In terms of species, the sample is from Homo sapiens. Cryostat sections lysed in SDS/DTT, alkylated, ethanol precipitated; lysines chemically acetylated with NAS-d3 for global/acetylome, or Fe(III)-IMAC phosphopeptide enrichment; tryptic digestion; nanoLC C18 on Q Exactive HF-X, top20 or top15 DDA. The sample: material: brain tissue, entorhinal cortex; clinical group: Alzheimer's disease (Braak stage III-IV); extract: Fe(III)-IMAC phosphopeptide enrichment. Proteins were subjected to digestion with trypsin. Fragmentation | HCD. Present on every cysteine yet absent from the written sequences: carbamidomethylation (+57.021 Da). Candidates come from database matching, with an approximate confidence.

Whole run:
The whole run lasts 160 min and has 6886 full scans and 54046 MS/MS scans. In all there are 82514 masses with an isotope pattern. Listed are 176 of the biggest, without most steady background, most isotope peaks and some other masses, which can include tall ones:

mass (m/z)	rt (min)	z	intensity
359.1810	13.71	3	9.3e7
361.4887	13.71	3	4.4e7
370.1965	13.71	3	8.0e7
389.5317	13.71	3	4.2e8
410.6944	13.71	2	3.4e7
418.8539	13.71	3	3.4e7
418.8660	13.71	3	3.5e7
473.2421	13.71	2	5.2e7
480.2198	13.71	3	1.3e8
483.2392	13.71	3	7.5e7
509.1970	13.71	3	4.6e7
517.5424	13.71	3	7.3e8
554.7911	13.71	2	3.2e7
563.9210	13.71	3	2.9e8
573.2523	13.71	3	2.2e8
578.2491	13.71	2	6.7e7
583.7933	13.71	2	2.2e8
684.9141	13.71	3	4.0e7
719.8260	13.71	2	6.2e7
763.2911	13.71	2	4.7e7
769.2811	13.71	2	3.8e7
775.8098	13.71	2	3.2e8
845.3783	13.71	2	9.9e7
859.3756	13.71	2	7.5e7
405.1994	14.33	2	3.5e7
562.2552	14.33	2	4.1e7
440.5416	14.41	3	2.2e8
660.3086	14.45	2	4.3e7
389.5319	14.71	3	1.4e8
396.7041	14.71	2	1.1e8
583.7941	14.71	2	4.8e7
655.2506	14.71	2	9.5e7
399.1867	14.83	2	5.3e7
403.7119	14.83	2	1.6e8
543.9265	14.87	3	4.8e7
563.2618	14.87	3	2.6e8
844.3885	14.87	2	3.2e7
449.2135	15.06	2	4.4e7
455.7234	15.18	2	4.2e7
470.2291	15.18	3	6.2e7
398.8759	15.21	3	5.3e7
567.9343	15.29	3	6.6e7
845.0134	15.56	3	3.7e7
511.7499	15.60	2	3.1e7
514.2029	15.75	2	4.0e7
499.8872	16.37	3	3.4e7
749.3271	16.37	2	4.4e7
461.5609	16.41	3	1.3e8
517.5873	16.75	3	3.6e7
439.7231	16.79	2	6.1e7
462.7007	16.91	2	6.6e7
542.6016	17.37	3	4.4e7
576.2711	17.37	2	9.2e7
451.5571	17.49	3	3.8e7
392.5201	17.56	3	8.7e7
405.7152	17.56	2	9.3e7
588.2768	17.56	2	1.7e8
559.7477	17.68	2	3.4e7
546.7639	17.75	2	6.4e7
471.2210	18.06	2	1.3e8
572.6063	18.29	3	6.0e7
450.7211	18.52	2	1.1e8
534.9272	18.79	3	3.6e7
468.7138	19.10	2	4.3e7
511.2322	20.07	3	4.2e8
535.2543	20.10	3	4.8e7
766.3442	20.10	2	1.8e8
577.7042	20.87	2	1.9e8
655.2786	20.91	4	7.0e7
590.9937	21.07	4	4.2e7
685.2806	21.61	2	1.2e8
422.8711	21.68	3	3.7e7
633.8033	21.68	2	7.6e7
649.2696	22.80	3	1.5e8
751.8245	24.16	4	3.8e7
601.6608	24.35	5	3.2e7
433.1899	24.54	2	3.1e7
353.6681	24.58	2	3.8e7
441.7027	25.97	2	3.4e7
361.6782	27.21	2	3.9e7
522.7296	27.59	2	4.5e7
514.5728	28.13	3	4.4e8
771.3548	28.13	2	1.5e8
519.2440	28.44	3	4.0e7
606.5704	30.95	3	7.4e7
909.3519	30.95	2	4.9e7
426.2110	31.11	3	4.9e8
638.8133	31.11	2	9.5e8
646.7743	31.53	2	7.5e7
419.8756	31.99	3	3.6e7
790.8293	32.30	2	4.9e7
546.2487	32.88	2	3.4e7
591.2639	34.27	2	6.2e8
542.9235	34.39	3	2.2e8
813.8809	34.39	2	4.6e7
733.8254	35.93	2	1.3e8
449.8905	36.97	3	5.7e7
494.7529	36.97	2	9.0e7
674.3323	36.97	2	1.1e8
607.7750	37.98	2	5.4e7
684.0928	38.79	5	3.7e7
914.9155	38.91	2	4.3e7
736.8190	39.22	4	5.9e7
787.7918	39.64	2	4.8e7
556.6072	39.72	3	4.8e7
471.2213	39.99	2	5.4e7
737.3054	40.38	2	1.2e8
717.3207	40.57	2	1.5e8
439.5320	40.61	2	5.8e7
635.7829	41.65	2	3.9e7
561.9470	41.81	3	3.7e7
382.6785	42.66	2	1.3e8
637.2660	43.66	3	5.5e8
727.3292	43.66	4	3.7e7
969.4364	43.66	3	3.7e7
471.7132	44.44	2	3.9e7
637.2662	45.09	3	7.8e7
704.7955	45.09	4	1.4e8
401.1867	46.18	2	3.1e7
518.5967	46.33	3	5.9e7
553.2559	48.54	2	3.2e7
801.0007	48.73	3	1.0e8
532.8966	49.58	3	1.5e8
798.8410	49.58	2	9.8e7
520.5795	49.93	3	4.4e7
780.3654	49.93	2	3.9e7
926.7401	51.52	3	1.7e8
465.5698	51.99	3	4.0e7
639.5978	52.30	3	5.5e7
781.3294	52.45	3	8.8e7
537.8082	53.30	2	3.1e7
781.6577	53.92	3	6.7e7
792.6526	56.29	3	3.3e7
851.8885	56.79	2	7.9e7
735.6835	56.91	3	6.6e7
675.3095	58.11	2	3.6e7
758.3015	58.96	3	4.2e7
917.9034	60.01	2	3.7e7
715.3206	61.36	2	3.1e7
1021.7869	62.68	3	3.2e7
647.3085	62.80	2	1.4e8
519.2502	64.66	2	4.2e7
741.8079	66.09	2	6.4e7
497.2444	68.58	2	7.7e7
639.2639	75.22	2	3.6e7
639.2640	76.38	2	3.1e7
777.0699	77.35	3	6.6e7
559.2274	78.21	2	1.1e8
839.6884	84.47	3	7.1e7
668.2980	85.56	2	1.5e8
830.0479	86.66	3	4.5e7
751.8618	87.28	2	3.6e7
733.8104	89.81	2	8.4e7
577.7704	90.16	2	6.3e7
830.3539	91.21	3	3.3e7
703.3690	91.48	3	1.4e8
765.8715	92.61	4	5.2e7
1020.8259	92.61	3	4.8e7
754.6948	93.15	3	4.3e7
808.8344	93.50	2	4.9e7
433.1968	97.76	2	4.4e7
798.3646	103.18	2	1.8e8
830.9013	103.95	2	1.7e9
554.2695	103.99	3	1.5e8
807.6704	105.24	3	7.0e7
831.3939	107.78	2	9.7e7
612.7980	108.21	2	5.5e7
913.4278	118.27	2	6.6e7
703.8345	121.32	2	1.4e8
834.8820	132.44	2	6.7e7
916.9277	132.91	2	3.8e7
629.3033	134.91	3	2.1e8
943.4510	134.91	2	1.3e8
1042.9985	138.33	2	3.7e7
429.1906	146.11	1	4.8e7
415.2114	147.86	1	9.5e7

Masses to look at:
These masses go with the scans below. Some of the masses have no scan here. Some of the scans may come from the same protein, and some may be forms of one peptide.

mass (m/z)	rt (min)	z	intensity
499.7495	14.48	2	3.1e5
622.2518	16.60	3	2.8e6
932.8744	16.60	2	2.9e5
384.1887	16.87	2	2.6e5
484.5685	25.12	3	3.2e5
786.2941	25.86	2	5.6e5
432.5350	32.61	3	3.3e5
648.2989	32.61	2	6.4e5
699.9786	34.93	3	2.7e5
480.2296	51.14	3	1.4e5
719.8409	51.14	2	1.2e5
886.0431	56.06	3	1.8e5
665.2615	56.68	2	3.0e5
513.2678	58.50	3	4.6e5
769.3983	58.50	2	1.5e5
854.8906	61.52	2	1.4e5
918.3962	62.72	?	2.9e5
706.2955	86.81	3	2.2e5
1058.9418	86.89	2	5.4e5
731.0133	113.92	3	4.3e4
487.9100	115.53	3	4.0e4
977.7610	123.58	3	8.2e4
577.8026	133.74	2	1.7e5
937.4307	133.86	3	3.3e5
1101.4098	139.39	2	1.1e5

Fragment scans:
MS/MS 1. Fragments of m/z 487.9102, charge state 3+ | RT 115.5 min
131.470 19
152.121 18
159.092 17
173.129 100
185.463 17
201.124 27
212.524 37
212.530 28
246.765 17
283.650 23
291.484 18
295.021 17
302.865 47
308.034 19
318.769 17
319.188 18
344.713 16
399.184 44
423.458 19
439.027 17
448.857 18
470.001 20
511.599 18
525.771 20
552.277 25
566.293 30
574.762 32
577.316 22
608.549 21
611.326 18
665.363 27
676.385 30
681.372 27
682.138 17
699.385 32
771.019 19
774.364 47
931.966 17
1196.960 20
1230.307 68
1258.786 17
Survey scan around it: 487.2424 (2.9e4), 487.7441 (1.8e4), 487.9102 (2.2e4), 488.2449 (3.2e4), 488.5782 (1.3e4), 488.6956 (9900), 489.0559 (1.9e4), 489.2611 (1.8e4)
Identified fragments: 159.092 immonium W, 173.129 a2, 201.124 b2, 283.650 b5++, 399.184 y6++, 525.771 y9-H3PO4++, 566.293 b5, 574.762 y9++, 665.363 b6, 699.385 y6-H3PO4
Leading candidate: LSIHDVPS(+79.97)SLWK 45%; else LSIHDVPSS(+79.97)LWK 45%
Localization is not certain.
Protein: Netrin receptor UNC5A (UNC5A, Q6ZN44)

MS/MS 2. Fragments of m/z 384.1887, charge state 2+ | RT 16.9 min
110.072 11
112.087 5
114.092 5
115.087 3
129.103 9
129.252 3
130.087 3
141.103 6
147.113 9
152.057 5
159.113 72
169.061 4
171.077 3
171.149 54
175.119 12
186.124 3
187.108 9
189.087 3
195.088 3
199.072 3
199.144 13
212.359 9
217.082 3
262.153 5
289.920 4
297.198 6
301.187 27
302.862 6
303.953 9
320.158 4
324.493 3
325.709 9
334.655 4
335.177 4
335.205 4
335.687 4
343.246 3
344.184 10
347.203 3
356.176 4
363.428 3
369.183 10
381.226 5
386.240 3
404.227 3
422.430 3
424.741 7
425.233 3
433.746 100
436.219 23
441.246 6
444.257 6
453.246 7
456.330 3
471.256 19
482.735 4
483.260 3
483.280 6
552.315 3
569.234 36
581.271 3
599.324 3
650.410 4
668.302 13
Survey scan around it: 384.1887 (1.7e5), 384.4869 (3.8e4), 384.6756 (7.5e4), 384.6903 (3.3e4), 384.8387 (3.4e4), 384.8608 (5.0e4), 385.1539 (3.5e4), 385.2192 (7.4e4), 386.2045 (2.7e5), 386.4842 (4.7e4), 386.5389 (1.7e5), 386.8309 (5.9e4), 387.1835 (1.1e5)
Identified fragments: 129.103 y1-H2O, 130.087 y1-NH3, 147.113 y1, 171.149 a2, 186.124 y2-H2O, 187.108 y2-NH3, 199.144 b2, 301.187 y3, 334.655 y6++, 471.256 y5-H3PO4, 569.234 y5, 668.302 y6
Leading candidate: VVS(+79.97)TPGK 55%; else VVST(+79.97)PGK 40%
Localization is not certain.
Protein: G protein-regulated inducer of neurite outgrowth 1 (GPRIN1, Q7Z2K8)

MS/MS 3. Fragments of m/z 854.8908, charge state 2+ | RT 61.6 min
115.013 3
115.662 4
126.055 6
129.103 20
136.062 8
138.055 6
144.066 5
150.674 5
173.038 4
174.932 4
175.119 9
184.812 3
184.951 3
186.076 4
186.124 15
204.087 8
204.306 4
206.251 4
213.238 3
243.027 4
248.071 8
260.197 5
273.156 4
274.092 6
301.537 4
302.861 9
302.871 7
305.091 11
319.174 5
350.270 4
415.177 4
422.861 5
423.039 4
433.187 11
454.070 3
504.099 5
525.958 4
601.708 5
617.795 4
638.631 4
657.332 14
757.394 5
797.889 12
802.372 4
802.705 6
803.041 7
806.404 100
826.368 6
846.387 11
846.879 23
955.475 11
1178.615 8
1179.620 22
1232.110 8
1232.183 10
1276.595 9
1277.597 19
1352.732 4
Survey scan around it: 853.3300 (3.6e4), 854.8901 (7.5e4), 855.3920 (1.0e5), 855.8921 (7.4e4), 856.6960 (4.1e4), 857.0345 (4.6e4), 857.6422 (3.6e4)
Identified fragments: 175.119 y1, 248.071 b2, 305.091 b3, 415.177 b4-H2O, 433.187 b4, 657.332 y6, 1178.615 y11-H3PO4, 1276.595 y11
Leading candidate: CSGKPELLS(+79.97)PGQAER 75%
Protein: G protein-regulated inducer of neurite outgrowth 1 (GPRIN1, Q7Z2K8), if the peptide is right

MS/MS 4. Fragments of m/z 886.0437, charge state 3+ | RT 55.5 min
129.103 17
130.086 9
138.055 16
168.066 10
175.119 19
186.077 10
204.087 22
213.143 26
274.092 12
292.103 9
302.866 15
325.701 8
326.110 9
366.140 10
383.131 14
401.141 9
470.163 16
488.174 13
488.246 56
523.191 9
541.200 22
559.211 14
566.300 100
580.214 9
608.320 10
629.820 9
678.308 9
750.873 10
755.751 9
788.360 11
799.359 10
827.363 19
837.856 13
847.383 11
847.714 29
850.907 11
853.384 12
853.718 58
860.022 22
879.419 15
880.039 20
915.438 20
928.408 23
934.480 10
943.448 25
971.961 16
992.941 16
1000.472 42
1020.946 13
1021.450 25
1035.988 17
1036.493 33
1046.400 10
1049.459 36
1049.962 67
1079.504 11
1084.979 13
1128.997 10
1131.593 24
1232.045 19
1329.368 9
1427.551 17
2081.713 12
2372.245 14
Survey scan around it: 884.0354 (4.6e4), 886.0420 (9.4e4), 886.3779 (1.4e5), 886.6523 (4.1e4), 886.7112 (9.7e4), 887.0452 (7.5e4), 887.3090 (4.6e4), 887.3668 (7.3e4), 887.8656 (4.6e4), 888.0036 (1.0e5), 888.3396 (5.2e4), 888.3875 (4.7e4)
Identified fragments: 175.119 y1, 326.110 b5-H2O, 383.131 b6-H2O, 401.141 b6, 470.163 b7-H2O, 488.174 b7, 488.246 y4, 541.200 b8-H2O, 559.211 b8, 566.300 y10++, 678.308 y12++, 799.359 y16++, 850.907 y19-H3PO4++, 853.384 parent-H3PO4+++, 879.419 y20-H3PO4++, 880.039 parent-H2O+++, 928.408 y20++, 943.448 y22-H3PO4++, 971.961 y23-H3PO4++, 1000.472 y24-H3PO4++, 1020.946 y23++, 1021.450 y23++ iso1, 1035.988 y25-H3PO4++, 1036.493 y25-H3PO4++ iso1, 1049.459 y24++, 1049.962 y24++ iso1, 1079.504 y26-H3PO4++, 1084.979 y25++, 1131.593 y10, 1427.551 b22-H3PO4
Leading candidate: GGDGGGSAGGGAGGGSGGGAGS(+79.97)PPQAHLPSER 90%
Protein: Cadherin-22 (CDH22, Q9UJ99)

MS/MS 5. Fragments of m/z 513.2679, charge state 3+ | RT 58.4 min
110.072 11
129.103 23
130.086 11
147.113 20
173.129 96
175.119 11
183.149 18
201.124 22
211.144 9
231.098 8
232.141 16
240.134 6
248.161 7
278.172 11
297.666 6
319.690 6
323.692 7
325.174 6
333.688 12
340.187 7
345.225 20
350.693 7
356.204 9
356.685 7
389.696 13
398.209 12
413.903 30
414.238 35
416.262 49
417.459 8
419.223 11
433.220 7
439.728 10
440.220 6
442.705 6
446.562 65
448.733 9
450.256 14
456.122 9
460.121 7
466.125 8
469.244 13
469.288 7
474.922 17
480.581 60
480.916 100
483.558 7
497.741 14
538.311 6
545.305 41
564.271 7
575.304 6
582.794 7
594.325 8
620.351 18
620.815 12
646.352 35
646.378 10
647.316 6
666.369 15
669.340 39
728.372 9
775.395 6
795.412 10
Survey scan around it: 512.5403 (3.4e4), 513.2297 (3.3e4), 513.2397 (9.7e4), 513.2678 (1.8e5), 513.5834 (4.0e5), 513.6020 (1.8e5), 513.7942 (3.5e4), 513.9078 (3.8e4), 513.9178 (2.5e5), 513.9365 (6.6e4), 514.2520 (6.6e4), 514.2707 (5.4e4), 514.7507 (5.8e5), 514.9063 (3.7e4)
Identified fragments: 129.103 y1-H2O, 130.086 y1-NH3, 147.113 y1, 173.129 a2, 201.124 b2, 248.161 y2, 323.692 y6++, 340.187 int PLE, 446.562 y12+++, 450.256 y4, 564.271 y10++, 620.351 y12-H3PO4++, 620.815 y11++, 646.378 y6, 669.340 y12++
Leading candidate: SLPLEKGS(+79.97)PVTTTK 99%
Protein: G protein-regulated inducer of neurite outgrowth 1 (GPRIN1, Q7Z2K8)

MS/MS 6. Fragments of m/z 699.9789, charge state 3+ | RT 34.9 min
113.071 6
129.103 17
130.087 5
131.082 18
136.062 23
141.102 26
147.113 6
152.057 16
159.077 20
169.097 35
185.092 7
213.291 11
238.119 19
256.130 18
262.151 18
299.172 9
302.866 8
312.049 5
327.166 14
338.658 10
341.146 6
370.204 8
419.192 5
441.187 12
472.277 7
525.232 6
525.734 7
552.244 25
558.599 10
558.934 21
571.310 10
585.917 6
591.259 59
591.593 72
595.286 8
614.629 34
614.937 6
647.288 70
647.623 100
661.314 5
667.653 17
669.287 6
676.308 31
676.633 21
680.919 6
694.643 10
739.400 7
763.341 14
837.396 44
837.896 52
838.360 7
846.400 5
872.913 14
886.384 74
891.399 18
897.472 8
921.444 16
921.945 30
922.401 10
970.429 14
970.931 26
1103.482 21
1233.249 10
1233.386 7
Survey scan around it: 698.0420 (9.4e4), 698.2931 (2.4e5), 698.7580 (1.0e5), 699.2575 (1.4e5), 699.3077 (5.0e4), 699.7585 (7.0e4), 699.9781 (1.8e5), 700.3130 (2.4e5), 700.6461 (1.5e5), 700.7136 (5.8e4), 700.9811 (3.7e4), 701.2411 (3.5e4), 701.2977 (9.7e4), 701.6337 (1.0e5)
Identified fragments: 131.082 a2, 159.077 b2, 238.119 b3-H2O, 256.130 b3, 262.151 y2, 299.172 a4, 327.166 b4, 338.658 y6++, 341.146 int PDQ, 525.232 int PDQSP, 552.244 y10++, 614.937 y16+++, 647.288 y17+++, 647.623 y17+++ iso1, 669.287 int PPRHT(+79.97), 676.308 y6, 763.341 y7, 837.396 y15-H3PO4++, 837.896 y15-H3PO4++ iso1, 872.913 y16-H3PO4++, 886.384 y15++, 891.399 y8, 897.472 b9-H3PO4, 921.444 y17-H3PO4++, 921.945 y17-H3PO4++ iso1, 970.429 y17++, 970.931 y17++ iso1, 1103.482 y10
Leading candidate: ASPAPPRHT(+79.97)PDQSPGMESR 90%
Protein: G protein-regulated inducer of neurite outgrowth 1 (GPRIN1, Q7Z2K8)

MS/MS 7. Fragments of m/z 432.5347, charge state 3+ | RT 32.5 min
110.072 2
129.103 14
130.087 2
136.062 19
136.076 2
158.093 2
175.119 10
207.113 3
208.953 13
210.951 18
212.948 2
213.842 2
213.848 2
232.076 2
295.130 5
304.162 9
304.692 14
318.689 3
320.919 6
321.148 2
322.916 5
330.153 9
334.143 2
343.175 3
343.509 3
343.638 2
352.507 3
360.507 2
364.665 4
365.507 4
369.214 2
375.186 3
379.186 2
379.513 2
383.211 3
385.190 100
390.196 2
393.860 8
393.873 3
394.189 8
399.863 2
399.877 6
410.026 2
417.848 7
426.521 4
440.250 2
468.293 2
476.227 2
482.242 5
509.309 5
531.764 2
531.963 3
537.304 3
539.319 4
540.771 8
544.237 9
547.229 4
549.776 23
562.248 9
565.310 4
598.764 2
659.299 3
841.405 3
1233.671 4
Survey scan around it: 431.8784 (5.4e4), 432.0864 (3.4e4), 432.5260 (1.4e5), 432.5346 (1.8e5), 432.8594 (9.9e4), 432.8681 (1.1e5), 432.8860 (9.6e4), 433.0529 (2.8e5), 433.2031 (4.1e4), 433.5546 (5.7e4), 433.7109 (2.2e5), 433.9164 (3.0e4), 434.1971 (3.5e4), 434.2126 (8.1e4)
Identified fragments: 158.093 y1-NH3, 175.119 y1, 304.162 y2, 318.689 b6-H3PO4++, 321.148 y5-H2O++, 330.153 y5++, 364.665 y6-H3PO4++, 383.211 b7-H3PO4++, 399.877 parent-H3PO4+++, 539.319 b5-H3PO4, 544.237 y4-H2O, 549.776 y9-H3PO4++, 562.248 y4, 598.764 y9++, 659.299 y5, 841.405 y7-H3PO4
Leading candidate: VKELS(+79.97)PEEER 99%
Protein: Glycogenin-2 (GYG2, O15488)

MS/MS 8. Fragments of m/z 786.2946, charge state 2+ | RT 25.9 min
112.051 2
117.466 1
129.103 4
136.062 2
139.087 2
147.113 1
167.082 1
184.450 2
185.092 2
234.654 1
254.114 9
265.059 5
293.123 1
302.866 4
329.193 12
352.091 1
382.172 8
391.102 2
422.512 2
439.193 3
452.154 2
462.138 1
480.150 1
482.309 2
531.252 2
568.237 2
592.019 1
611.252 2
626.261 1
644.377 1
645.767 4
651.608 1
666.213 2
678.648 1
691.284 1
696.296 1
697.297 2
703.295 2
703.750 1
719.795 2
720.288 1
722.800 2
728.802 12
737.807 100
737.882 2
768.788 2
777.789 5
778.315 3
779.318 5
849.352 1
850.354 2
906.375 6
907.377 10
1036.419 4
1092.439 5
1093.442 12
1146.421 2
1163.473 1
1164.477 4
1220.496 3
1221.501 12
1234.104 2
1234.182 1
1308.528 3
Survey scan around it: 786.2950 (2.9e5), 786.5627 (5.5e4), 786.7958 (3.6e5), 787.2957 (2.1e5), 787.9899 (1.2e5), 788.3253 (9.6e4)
Identified fragments: 167.082 b2-H3PO4, 254.114 b3-H3PO4, 265.059 b2, 329.193 y3, 352.091 b3, 382.172 b5-H3PO4, 391.102 b4-H2O, 439.193 b6-H3PO4, 452.154 a5, 462.138 b5-H2O, 480.150 b5, 531.252 y5, 568.237 b7-H3PO4, 666.213 b7, 691.284 y6, 696.296 b9-H3PO4, 778.315 y7, 849.352 y8, 906.375 y9, 1092.439 y11, 1163.473 y12, 1220.496 y13
Leading candidate: S(+79.97)PSGAGEGASCSDGPR 95%
Protein: G protein-regulated inducer of neurite outgrowth 1 (GPRIN1, Q7Z2K8)

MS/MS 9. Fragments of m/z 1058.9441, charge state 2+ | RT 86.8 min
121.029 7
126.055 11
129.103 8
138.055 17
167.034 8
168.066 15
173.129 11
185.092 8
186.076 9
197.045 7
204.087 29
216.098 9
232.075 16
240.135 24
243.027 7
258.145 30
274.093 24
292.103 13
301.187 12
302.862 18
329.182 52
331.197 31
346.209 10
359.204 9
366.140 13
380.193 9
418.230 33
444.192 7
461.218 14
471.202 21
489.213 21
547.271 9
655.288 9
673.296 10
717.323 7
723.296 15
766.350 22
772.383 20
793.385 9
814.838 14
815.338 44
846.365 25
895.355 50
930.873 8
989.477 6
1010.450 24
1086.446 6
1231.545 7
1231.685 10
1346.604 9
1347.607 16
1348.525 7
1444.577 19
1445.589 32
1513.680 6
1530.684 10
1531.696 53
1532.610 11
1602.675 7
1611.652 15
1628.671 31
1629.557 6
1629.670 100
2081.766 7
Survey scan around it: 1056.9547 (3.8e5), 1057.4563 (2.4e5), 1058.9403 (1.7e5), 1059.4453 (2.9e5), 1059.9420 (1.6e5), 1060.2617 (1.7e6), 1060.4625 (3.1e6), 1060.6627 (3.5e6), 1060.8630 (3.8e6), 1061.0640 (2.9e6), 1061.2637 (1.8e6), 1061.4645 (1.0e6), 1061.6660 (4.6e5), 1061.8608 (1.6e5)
Identified fragments: 129.103 y1-H2O, 240.135 b3-H2O, 258.145 b3, 301.187 a4, 329.182 b4, 331.197 y3, 418.230 y4, 461.218 a5, 471.202 b5-H2O, 489.213 b5, 547.271 y5, 655.288 b7-H2O, 673.296 b7, 717.323 y13-H3PO4++, 772.383 y7, 814.838 y14++, 1086.446 y9, 1346.604 y12-H3PO4, 1444.577 y12, 1445.589 y12 iso1, 1530.684 y14-H3PO4, 1611.652 y14-NH3, 1628.671 y14
Leading candidate: GSLACPSPTCFS(+79.97)PQESPSK 99%
Protein: G protein-regulated inducer of neurite outgrowth 1 (GPRIN1, Q7Z2K8)

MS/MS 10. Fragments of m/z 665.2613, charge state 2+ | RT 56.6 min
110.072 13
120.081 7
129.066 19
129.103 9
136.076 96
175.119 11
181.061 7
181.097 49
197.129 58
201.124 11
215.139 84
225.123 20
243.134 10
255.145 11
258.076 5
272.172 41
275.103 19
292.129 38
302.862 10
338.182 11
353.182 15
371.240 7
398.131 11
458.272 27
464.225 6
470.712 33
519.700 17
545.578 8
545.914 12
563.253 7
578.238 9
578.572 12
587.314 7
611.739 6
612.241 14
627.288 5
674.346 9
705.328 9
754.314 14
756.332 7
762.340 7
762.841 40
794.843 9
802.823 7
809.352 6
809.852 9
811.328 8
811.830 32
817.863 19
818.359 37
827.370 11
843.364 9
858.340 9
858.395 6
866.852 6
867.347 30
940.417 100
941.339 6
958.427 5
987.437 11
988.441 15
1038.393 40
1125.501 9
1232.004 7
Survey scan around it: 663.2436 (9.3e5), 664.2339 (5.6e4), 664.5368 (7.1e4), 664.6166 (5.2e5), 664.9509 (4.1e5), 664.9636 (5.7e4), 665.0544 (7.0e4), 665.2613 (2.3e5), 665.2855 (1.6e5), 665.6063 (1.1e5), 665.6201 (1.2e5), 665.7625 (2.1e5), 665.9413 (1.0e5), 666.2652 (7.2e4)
Identified fragments: 136.076 immonium Y, 175.119 y1, 275.103 b2-NH3, 292.129 b2, 338.182 y2, 464.225 y4-H3PO4, 470.712 y8-H3PO4++, 519.700 y8++, 627.288 y5-H3PO4, 756.332 y6-H3PO4, 843.364 y7-H3PO4, 940.417 y8-H3PO4, 941.339 y7, 1038.393 y8
Leading candidate: YQPSEYGS(+79.97)YR 95%
Protein: Sodium-dependent proline transporter (SLC6A7, Q99884)

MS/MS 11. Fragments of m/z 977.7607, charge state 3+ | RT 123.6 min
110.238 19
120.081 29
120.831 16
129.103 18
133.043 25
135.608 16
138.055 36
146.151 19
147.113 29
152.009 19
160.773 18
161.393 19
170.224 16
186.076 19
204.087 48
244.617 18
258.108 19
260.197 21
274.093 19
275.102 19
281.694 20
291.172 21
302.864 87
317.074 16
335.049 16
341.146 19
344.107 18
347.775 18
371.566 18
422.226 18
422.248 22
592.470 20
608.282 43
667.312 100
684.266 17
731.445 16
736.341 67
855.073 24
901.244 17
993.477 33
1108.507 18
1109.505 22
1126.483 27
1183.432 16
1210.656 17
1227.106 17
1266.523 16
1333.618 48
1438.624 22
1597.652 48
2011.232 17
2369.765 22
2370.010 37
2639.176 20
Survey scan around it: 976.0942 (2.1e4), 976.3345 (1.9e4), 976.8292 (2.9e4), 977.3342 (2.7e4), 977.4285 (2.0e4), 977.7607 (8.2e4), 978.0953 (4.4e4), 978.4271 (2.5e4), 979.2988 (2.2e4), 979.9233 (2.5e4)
Identified fragments: 120.081 immonium F, 133.043 immonium C(cam), 341.146 int PQD, 608.282 y6, 667.312 y14++, 736.341 y8, 993.477 y11, 1108.507 y12, 1109.505 y12 iso1, 1126.483 b21++, 1333.618 y14, 1597.652 b14
Leading candidate: DSS(+79.97)PPGPRPTAFFCPQDGSLGAGSSAMR selected as M+1 40%; else DS(+79.97)SPPGPRPTAFFCPQDGSLGAGSSAMR selected as M+1 15%
Localization is not certain.
Protein: G protein-regulated inducer of neurite outgrowth 1 (GPRIN1, Q7Z2K8), if the peptide is right

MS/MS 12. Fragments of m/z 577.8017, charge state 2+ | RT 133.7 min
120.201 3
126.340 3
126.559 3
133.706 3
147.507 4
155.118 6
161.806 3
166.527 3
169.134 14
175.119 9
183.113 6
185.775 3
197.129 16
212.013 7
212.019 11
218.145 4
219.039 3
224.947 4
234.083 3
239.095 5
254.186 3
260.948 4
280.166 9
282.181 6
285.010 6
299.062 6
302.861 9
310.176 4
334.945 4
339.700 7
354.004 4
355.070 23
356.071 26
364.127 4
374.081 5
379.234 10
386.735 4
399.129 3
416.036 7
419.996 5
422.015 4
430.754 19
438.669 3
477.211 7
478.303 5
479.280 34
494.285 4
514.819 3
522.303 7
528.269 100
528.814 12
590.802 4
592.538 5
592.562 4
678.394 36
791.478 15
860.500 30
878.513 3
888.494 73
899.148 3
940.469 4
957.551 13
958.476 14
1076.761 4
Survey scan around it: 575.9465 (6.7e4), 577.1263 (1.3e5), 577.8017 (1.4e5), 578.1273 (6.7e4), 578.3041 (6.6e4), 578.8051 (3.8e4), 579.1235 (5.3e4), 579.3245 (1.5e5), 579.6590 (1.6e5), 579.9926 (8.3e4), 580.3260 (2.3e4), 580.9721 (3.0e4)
Identified fragments: 169.134 a2, 175.119 y1, 197.129 b2, 339.700 y6++, 364.127 b3, 379.234 b4-H3PO4, 430.754 y8-H3PO4++, 477.211 b4, 478.303 b5-H3PO4, 479.280 y9-H3PO4++, 522.303 y4, 528.269 y9++, 528.814 parent-H3PO4++, 678.394 y6, 791.478 y7, 860.500 y8-H3PO4, 940.469 y8-H2O, 957.551 y9-H3PO4, 958.476 y8
Leading candidate: VPS(+79.97)LVGSFIR 99%
Protein: Glutathione S-transferase omega-1 (GSTO1, P78417)

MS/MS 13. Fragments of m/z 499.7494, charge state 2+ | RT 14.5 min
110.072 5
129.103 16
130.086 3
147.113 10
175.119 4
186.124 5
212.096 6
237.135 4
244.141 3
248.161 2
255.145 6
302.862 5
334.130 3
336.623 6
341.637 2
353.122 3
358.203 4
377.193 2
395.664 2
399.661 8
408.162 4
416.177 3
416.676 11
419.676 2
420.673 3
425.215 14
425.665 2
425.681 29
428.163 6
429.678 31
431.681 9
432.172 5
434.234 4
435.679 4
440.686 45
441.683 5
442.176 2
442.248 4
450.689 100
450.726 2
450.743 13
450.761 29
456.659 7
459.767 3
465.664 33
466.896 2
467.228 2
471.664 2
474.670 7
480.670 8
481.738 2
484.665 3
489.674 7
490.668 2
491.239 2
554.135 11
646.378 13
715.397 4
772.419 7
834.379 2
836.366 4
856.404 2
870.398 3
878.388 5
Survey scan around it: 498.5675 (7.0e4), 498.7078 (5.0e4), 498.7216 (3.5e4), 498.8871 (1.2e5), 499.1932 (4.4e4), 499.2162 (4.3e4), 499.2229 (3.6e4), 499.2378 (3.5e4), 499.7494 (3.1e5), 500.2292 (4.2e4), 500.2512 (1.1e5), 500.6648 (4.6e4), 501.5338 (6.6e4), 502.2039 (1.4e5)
Relative to scan 5, the neutral mass is about 539.30 Da lighter. Recurring here: that scan's y1, y2 and y6.
Identified fragments: 129.103 y1-H2O, 130.086 y1-NH3, 147.113 y1, 186.124 b2, 248.161 y2, 255.145 b3-H3PO4, 353.122 b3, 358.203 y7-H3PO4++, 450.761 parent-H3PO4++, 491.239 parent-NH3++, 646.378 y6, 715.397 y7-H3PO4, 772.419 y8-H3PO4, 834.379 b8-H2O, 870.398 y8
Leading candidate: KGS(+79.97)PVTTTK 80%
Protein: G protein-regulated inducer of neurite outgrowth 1 (GPRIN1, Q7Z2K8), if the peptide is right

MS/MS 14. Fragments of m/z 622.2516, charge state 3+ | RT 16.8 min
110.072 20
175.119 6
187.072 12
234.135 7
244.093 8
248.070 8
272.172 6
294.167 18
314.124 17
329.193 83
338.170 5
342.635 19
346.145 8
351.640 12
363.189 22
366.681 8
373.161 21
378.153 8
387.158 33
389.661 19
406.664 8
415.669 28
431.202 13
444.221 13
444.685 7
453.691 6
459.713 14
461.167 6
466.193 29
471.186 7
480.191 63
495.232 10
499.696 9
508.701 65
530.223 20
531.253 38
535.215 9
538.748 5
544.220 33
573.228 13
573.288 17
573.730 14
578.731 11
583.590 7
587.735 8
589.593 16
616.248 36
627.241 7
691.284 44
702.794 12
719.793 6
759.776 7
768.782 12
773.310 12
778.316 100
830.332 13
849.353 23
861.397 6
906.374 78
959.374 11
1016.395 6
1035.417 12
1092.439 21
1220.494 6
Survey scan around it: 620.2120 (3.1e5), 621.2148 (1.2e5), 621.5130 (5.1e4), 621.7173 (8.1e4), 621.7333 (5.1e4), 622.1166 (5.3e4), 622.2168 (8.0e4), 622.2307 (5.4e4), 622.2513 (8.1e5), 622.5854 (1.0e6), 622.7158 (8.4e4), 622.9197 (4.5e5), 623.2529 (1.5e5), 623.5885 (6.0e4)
Compared with scan 8, this peptide measures about 293.16 Da heavier. Recurring here: scan 8's y3, y5, y6, y7, y8, y9, y11 and y13. Moved by the same mass: scan 8's b5 to 773.310 (b7 here), b7 to 959.374 (b9 here).
Identified fragments: 110.072 immonium H, 175.119 y1, 187.072 int GE, 244.093 int GEG, 248.070 int SC, 272.172 y2, 294.167 b2, 314.124 b5-H2O++, 329.193 y3, 338.170 b7-H3PO4++, 342.635 b6-H2O++, 346.145 y6++, 351.640 b6++, 363.189 b3-H3PO4, 366.681 b8-H3PO4++, 378.153 b7-H2O++, 387.158 b7++, 389.661 y7++, 406.664 b8-H2O++, 415.669 b8++, 431.202 b9-H3PO4++, 444.221 y4, 444.685 y9-H2O++, 453.691 y9++, 459.713 b10-H3PO4++, 461.167 b3, 471.186 b9-H2O++, 480.191 b9++, 495.232 b11-H3PO4++, 499.696 b10-H2O++, 508.701 b10++, 531.253 y5, 535.215 b11-H2O++, 538.748 b12-H3PO4++, 544.220 b11++, 573.730 y12-NH3++, 578.731 b12-H2O++, 587.735 b12++, 589.593 parent-H3PO4+++, 616.248 parent-H2O+++, 627.241 b5-H2O, 691.284 y6, 702.794 y15++, 719.793 b15-H3PO4++, 759.776 b15-H2O++, 768.782 b15++, 773.310 b7, 778.316 y7, 830.332 b8, 849.353 y8, 861.397 b9-H3PO4, 906.374 y9, 959.374 b9, 1016.395 b10, 1035.417 y10, 1092.439 y11, 1220.494 y13
Leading candidate: HRS(+79.97)PSGAGEGASCSDGPR 99%
Protein: G protein-regulated inducer of neurite outgrowth 1 (GPRIN1, Q7Z2K8)

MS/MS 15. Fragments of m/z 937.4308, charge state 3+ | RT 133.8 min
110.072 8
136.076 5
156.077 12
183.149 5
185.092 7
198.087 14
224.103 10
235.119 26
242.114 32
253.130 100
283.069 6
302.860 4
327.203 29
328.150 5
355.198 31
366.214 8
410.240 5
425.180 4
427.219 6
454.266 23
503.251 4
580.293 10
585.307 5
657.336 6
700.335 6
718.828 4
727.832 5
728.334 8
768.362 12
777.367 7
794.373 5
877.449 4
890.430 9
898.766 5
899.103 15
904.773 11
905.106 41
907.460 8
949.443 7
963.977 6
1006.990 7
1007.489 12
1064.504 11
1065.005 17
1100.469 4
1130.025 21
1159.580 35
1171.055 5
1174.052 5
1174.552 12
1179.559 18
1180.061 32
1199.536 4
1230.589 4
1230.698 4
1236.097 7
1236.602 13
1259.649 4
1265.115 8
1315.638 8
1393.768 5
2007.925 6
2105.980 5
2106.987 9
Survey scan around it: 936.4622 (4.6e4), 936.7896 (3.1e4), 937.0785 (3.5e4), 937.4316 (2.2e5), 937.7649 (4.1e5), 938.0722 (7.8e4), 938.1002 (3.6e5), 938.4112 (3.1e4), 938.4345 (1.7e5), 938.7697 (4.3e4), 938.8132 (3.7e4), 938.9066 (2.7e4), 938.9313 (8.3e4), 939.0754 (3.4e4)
Identified fragments: 110.072 immonium H, 136.076 immonium Y, 156.077 y1, 185.092 b2-H3PO4, 235.119 y2-H2O, 242.114 b3-H3PO4, 253.130 y2, 283.069 b2, 355.198 b4-H3PO4, 366.214 y3, 454.266 b5-H3PO4, 503.251 int PIYE, 580.293 y10++, 585.307 b6-H3PO4, 657.336 y6, 700.335 b7-H3PO4, 727.832 b15-H3PO4++, 728.334 b15-H3PO4++ iso1, 768.362 y7-H2O, 777.367 b16-H3PO4++, 877.449 y16++, 904.773 parent-H3PO4+++, 949.443 y8, 963.977 b19-H3PO4++, 1006.990 y19++, 1007.489 y19++ iso1, 1064.504 y20++, 1065.005 y20++ iso1, 1130.025 y21++, 1159.580 y10, 1174.052 b23-H3PO4++, 1174.552 b23-H3PO4++ iso1, 1179.559 y22++, 1180.061 y22++ iso1, 1230.589 b24-H3PO4++, 1236.097 y23++, 1236.602 y23++ iso1
Leading candidate: T(+79.97)TGIVMDSGDGVTHTVPIYEGYALPH 50%; else TT(+79.97)GIVMDSGDGVTHTVPIYEGYALPH 50%
Localization is not certain.
Protein: Actin, cytoplasmic 1 (ACTB, P60709) (or a close relative)

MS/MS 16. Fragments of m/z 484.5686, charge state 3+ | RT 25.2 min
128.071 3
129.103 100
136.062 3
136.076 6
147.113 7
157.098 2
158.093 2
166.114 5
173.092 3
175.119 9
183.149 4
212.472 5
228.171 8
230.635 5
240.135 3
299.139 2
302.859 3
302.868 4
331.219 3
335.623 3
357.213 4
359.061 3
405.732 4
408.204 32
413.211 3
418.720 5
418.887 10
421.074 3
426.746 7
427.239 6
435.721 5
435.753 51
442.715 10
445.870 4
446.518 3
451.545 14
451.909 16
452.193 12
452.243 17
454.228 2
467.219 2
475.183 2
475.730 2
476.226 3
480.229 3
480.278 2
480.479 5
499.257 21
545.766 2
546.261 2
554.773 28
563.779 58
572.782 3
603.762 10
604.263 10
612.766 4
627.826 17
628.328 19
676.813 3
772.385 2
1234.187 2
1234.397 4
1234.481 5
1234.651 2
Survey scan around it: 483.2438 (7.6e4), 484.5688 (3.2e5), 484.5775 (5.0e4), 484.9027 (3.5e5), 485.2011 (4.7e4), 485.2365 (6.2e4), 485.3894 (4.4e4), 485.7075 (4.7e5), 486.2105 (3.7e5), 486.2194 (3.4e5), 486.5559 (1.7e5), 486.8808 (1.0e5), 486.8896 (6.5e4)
Compared with scan 7, this peptide measures about 156.10 Da heavier. Recurring here: scan 7's y1. Shifted by that mass, divided by the ion's charge: that scan's y5++ to 408.204 (y6++ here), y9++ to 676.813 (y10++ here).
Identified fragments: 158.093 y1-NH3, 166.114 y2++, 175.119 y1, 228.171 b2, 230.635 y3++, 331.219 y2, 357.213 b3, 408.204 y6++, 442.715 y7-H3PO4++, 451.545 y10+++, 451.909 parent-H3PO4+++, 452.243 parent-H3PO4+++ iso1, 499.257 y8-H3PO4++, 563.779 y9-H3PO4++, 603.762 y9-H2O++, 604.263 y9-H2O++ iso1, 612.766 y9++, 627.826 y10-H3PO4++, 628.328 y10-H3PO4++ iso1, 676.813 y10++
Leading candidate: VKELS(+79.97)PEEERR 99%
Protein: Glycogenin-2 (GYG2, O15488)

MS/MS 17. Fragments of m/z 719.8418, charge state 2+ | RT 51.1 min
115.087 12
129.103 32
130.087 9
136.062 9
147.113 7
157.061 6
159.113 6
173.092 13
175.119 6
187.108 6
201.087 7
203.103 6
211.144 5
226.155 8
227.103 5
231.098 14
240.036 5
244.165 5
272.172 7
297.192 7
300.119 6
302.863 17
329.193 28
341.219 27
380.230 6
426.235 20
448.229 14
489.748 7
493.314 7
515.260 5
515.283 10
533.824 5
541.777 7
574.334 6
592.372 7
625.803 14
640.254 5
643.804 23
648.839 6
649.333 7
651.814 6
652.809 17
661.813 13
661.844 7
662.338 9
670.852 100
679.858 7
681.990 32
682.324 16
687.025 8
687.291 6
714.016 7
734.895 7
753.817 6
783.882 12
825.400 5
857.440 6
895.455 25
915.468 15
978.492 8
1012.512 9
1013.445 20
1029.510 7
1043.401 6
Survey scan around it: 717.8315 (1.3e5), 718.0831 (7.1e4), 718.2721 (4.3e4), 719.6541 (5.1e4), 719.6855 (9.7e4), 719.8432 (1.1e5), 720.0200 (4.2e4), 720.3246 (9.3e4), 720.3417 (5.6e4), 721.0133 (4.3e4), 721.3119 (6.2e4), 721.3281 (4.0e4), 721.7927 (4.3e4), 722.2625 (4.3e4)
Identified fragments: 175.119 y1, 329.193 y3, 426.235 b4, 515.260 y9-H3PO4++, 670.852 parent-H3PO4++, 915.468 y8-H3PO4, 1012.512 b9-H3PO4, 1013.445 y8, 1029.510 y9-H3PO4
Leading candidate: TPLNPEKYS(+79.97)PGR 85%
Protein: Isoform 8 of Dystonin (DST, Q03001-13)

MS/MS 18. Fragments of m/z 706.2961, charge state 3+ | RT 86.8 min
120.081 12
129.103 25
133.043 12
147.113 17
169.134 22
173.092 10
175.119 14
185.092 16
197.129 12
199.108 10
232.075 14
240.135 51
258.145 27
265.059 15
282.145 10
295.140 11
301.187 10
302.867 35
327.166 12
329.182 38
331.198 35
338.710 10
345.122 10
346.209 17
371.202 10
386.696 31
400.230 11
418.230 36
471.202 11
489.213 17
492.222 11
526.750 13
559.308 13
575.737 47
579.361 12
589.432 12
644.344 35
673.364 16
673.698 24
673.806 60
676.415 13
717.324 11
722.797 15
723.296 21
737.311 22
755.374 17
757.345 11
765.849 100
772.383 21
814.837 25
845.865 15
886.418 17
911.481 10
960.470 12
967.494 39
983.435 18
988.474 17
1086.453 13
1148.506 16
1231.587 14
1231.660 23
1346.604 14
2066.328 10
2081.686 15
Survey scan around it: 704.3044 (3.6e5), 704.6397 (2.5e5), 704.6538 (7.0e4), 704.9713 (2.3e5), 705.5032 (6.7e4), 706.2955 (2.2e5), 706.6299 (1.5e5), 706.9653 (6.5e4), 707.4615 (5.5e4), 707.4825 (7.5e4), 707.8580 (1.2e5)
The same neutral mass as scan 9, at another charge and at about the same time. Shared peaks include that scan's b3, b4, b5, y3, y4, y7, y9 and y14++.
Identified fragments: 120.081 immonium F, 129.103 y1-H2O, 133.043 immonium C(cam), 147.113 y1, 185.092 int PS, 199.108 int PT, 232.075 int AC, 240.135 b3-H2O, 258.145 b3, 265.059 int S(+79.97)P, 282.145 int PSP, 301.187 a4, 329.182 b4, 331.198 y3, 345.122 int CPS, 386.696 y7++, 418.230 y4, 471.202 b5-H2O, 489.213 b5, 673.806 y12-H3PO4++, 717.324 y13-H3PO4++, 722.797 y12++, 723.296 y12++ iso1, 765.849 y14-H3PO4++, 772.383 y7, 814.837 y14++, 845.865 y15-H3PO4++, 988.474 y9-H3PO4, 1086.453 y9, 1148.506 y10-H3PO4, 1346.604 y12-H3PO4
Leading candidate: GSLACPSPTCFS(+79.97)PQESPSK 99%
Protein: G protein-regulated inducer of neurite outgrowth 1 (GPRIN1, Q7Z2K8)

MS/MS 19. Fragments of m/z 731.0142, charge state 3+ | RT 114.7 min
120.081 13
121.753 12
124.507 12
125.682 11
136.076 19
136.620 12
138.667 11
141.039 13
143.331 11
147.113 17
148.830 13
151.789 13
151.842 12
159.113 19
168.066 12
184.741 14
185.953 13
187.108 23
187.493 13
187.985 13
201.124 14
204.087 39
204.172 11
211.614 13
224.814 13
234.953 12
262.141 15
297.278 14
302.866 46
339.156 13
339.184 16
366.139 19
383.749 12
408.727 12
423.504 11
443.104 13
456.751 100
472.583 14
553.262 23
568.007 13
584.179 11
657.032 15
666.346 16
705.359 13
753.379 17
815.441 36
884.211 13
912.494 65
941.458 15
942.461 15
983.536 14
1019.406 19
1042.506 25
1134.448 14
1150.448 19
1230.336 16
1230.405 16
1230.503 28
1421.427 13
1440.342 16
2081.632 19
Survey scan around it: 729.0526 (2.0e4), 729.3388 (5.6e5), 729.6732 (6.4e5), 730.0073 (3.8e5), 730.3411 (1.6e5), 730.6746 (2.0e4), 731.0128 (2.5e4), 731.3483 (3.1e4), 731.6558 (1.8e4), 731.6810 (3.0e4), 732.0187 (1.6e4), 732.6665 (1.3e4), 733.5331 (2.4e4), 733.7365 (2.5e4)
Identified fragments: 120.081 immonium F, 159.113 a2, 187.108 b2, 456.751 y8++, 815.441 y7, 912.494 y8, 983.536 y9
Leading candidate: SVATGPM(+15.99)T(+79.97)PQAAAPPAFPEVR 45%; else SVAT(+79.97)GPM(+15.99)TPQAAAPPAFPEVR 10%
Localization is not certain.
Protein: G protein-regulated inducer of neurite outgrowth 1 (GPRIN1, Q7Z2K8), if the peptide is right

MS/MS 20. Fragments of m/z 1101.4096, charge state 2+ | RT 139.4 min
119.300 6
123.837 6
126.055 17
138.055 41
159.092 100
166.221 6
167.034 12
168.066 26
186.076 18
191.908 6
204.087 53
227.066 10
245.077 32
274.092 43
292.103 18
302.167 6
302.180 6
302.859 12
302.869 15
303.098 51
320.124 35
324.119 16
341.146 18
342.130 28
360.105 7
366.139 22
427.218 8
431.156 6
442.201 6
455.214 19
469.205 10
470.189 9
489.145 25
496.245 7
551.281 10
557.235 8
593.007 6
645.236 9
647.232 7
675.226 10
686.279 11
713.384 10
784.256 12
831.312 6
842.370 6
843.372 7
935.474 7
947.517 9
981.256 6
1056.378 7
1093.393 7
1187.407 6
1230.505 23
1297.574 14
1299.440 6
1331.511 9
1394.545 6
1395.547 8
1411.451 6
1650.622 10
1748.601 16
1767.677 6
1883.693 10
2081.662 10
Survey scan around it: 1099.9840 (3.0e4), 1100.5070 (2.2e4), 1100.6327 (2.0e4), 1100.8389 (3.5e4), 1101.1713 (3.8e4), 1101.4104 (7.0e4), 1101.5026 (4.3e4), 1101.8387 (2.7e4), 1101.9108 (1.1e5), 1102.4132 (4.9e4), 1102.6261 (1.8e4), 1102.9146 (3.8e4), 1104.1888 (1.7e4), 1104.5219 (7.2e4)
Identified fragments: 159.092 immonium W, 227.066 b2-H2O, 245.077 b2, 320.124 y2, 324.119 b3-H2O, 341.146 int PQD, 342.130 b3, 360.105 int DED, 427.218 a4, 431.156 y3-H2O, 455.214 b4, 489.145 int DEDE, 551.281 int PLPQD, 675.226 y5-H2O, 784.256 int PQDS(+79.97)FE, 1093.393 y9, 1394.545 b12, 1395.547 b12 iso1
Leading candidate: EDPLPQDS(+79.97)FEGVDEDEWD 90%
Protein: Coronin-7 (CORO7, P57737)

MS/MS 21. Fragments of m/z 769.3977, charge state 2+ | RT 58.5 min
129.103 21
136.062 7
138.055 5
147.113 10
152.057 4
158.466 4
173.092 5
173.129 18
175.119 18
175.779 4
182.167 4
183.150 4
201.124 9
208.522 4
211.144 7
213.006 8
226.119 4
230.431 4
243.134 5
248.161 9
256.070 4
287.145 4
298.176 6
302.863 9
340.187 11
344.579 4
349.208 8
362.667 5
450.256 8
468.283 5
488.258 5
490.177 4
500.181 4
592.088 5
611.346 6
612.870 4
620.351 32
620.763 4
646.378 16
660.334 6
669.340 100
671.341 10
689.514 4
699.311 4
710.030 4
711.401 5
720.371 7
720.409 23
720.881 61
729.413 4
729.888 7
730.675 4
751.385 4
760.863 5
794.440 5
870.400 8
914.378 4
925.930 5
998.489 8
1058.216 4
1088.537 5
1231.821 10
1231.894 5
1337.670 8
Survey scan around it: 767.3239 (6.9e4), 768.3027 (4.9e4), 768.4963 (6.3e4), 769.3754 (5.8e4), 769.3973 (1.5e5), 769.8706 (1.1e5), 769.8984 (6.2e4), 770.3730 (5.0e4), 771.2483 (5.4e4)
Same neutral mass as scan 5, at another charge and at about the same time. Shared peaks include that scan's b2, y1, y2, y4, y6 and y12++.
Identified fragments: 129.103 y1-H2O, 147.113 y1, 173.129 a2, 183.150 int LP-CO, 201.124 b2, 211.144 int LP, 243.134 int LE, 248.161 y2, 298.176 b3, 340.187 int PLE, 349.208 y3, 450.256 y4, 468.283 int PLEK, 620.351 y12-H3PO4++, 646.378 y6, 660.334 y12-H2O++, 669.340 y12++, 720.409 parent-H3PO4++, 794.440 b8-H3PO4, 870.400 y8, 998.489 y9, 1088.537 b10, 1337.670 y12
Leading candidate: SLPLEKGS(+79.97)PVTTTK 99%
Protein: G protein-regulated inducer of neurite outgrowth 1 (GPRIN1, Q7Z2K8)

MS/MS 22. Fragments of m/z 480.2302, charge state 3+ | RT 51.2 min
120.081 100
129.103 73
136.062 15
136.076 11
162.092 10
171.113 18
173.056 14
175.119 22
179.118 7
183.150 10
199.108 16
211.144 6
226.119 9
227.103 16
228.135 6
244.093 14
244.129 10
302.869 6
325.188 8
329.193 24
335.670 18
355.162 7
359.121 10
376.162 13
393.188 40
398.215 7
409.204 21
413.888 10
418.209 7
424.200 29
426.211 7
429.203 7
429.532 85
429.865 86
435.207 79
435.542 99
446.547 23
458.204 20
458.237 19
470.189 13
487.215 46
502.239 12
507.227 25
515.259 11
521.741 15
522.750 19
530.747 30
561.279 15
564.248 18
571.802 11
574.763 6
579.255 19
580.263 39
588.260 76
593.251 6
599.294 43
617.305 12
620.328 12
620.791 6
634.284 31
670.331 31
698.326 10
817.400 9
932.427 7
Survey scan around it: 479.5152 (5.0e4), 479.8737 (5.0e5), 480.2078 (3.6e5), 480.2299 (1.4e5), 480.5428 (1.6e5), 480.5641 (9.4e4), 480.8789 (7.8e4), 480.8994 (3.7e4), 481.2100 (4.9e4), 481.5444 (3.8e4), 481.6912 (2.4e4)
Identified fragments: 136.076 immonium Y, 171.113 a2, 175.119 y1, 199.108 b2, 329.193 y3, 398.215 y4-H3PO4, 409.204 b4-NH3, 446.547 y11+++, 458.237 y8-H3PO4++, 507.227 y8++, 515.259 y9-H3PO4++, 561.279 y5-H3PO4, 564.248 y9++, 571.802 y10-H3PO4++, 620.328 y11-H3PO4++, 620.791 y10++
Leading candidate: TPLNPEKYS(+79.97)PGR 99%
Protein: Isoform 8 of Dystonin (DST, Q03001-13)

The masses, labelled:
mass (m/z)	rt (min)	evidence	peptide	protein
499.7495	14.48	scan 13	KGS(+79.97)PVTTTK (uncertain)	GPRIN1, if the peptide is right
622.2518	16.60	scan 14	HRS(+79.97)PSGAGEGASCSDGPR	GPRIN1
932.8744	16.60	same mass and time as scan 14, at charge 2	HRS(+79.97)PSGAGEGASCSDGPR	GPRIN1
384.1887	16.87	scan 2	VVS(+79.97)TPGK (site uncertain)	GPRIN1
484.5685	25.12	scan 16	VKELS(+79.97)PEEERR	GYG2
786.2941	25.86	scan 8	S(+79.97)PSGAGEGASCSDGPR	GPRIN1
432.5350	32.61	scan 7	VKELS(+79.97)PEEER	GYG2
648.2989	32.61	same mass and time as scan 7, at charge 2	VKELS(+79.97)PEEER	GYG2
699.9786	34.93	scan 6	ASPAPPRHT(+79.97)PDQSPGMESR	GPRIN1
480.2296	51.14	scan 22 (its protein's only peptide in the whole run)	TPLNPEKYS(+79.97)PGR	DST (rests on one peptide)
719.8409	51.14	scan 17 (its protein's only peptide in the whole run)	TPLNPEKYS(+79.97)PGR	DST (rests on one peptide)
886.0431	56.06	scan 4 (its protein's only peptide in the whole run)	GGDGGGSAGGGAGGGSGGGAGS(+79.97)PPQAHLPSER	CDH22 (rests on one peptide)
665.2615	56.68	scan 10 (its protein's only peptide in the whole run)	YQPSEYGS(+79.97)YR	SLC6A7 (rests on one peptide)
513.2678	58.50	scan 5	SLPLEKGS(+79.97)PVTTTK	GPRIN1
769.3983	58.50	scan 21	SLPLEKGS(+79.97)PVTTTK	GPRIN1
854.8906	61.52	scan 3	CSGKPELLS(+79.97)PGQAER (uncertain)	GPRIN1, if the peptide is right
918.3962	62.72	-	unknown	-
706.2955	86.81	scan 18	GSLACPSPTCFS(+79.97)PQESPSK	GPRIN1
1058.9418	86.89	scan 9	GSLACPSPTCFS(+79.97)PQESPSK	GPRIN1
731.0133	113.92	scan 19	SVATGPM(+15.99)T(+79.97)PQAAAPPAFPEVR (only a guess)	GPRIN1, if the peptide is right
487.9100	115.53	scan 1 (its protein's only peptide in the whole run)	LSIHDVPS(+79.97)SLWK (site uncertain)	UNC5A (rests on one peptide)
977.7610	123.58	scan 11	DSS(+79.97)PPGPRPTAFFCPQDGSLGAGSSAMR selected as M+1 (only a guess)	GPRIN1, if the peptide is right
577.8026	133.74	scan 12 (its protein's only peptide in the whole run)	VPS(+79.97)LVGSFIR	GSTO1 (rests on one peptide)
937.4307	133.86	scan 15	T(+79.97)TGIVMDSGDGVTHTVPIYEGYALPH (site uncertain)	ACTB (or a close relative)
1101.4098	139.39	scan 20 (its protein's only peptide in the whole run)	EDPLPQDS(+79.97)FEGVDEDEWD	CORO7 (rests on one peptide)

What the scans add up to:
- Scans 2, 5, 6, 8, 9, 14, 18 and 21: 6 peptides of G protein-regulated inducer of neurite outgrowth 1 (GPRIN1, Q7Z2K8). These scans cover residues 52-107, 575-581 and 608-621 of its 1008 residues. Scans 3, 11, 13 and 19 may belong here too.
- Scans 7 and 16: 2 peptides of Glycogenin-2 (GYG2, O15488). These scans cover residues 464-474 of its 501 residues.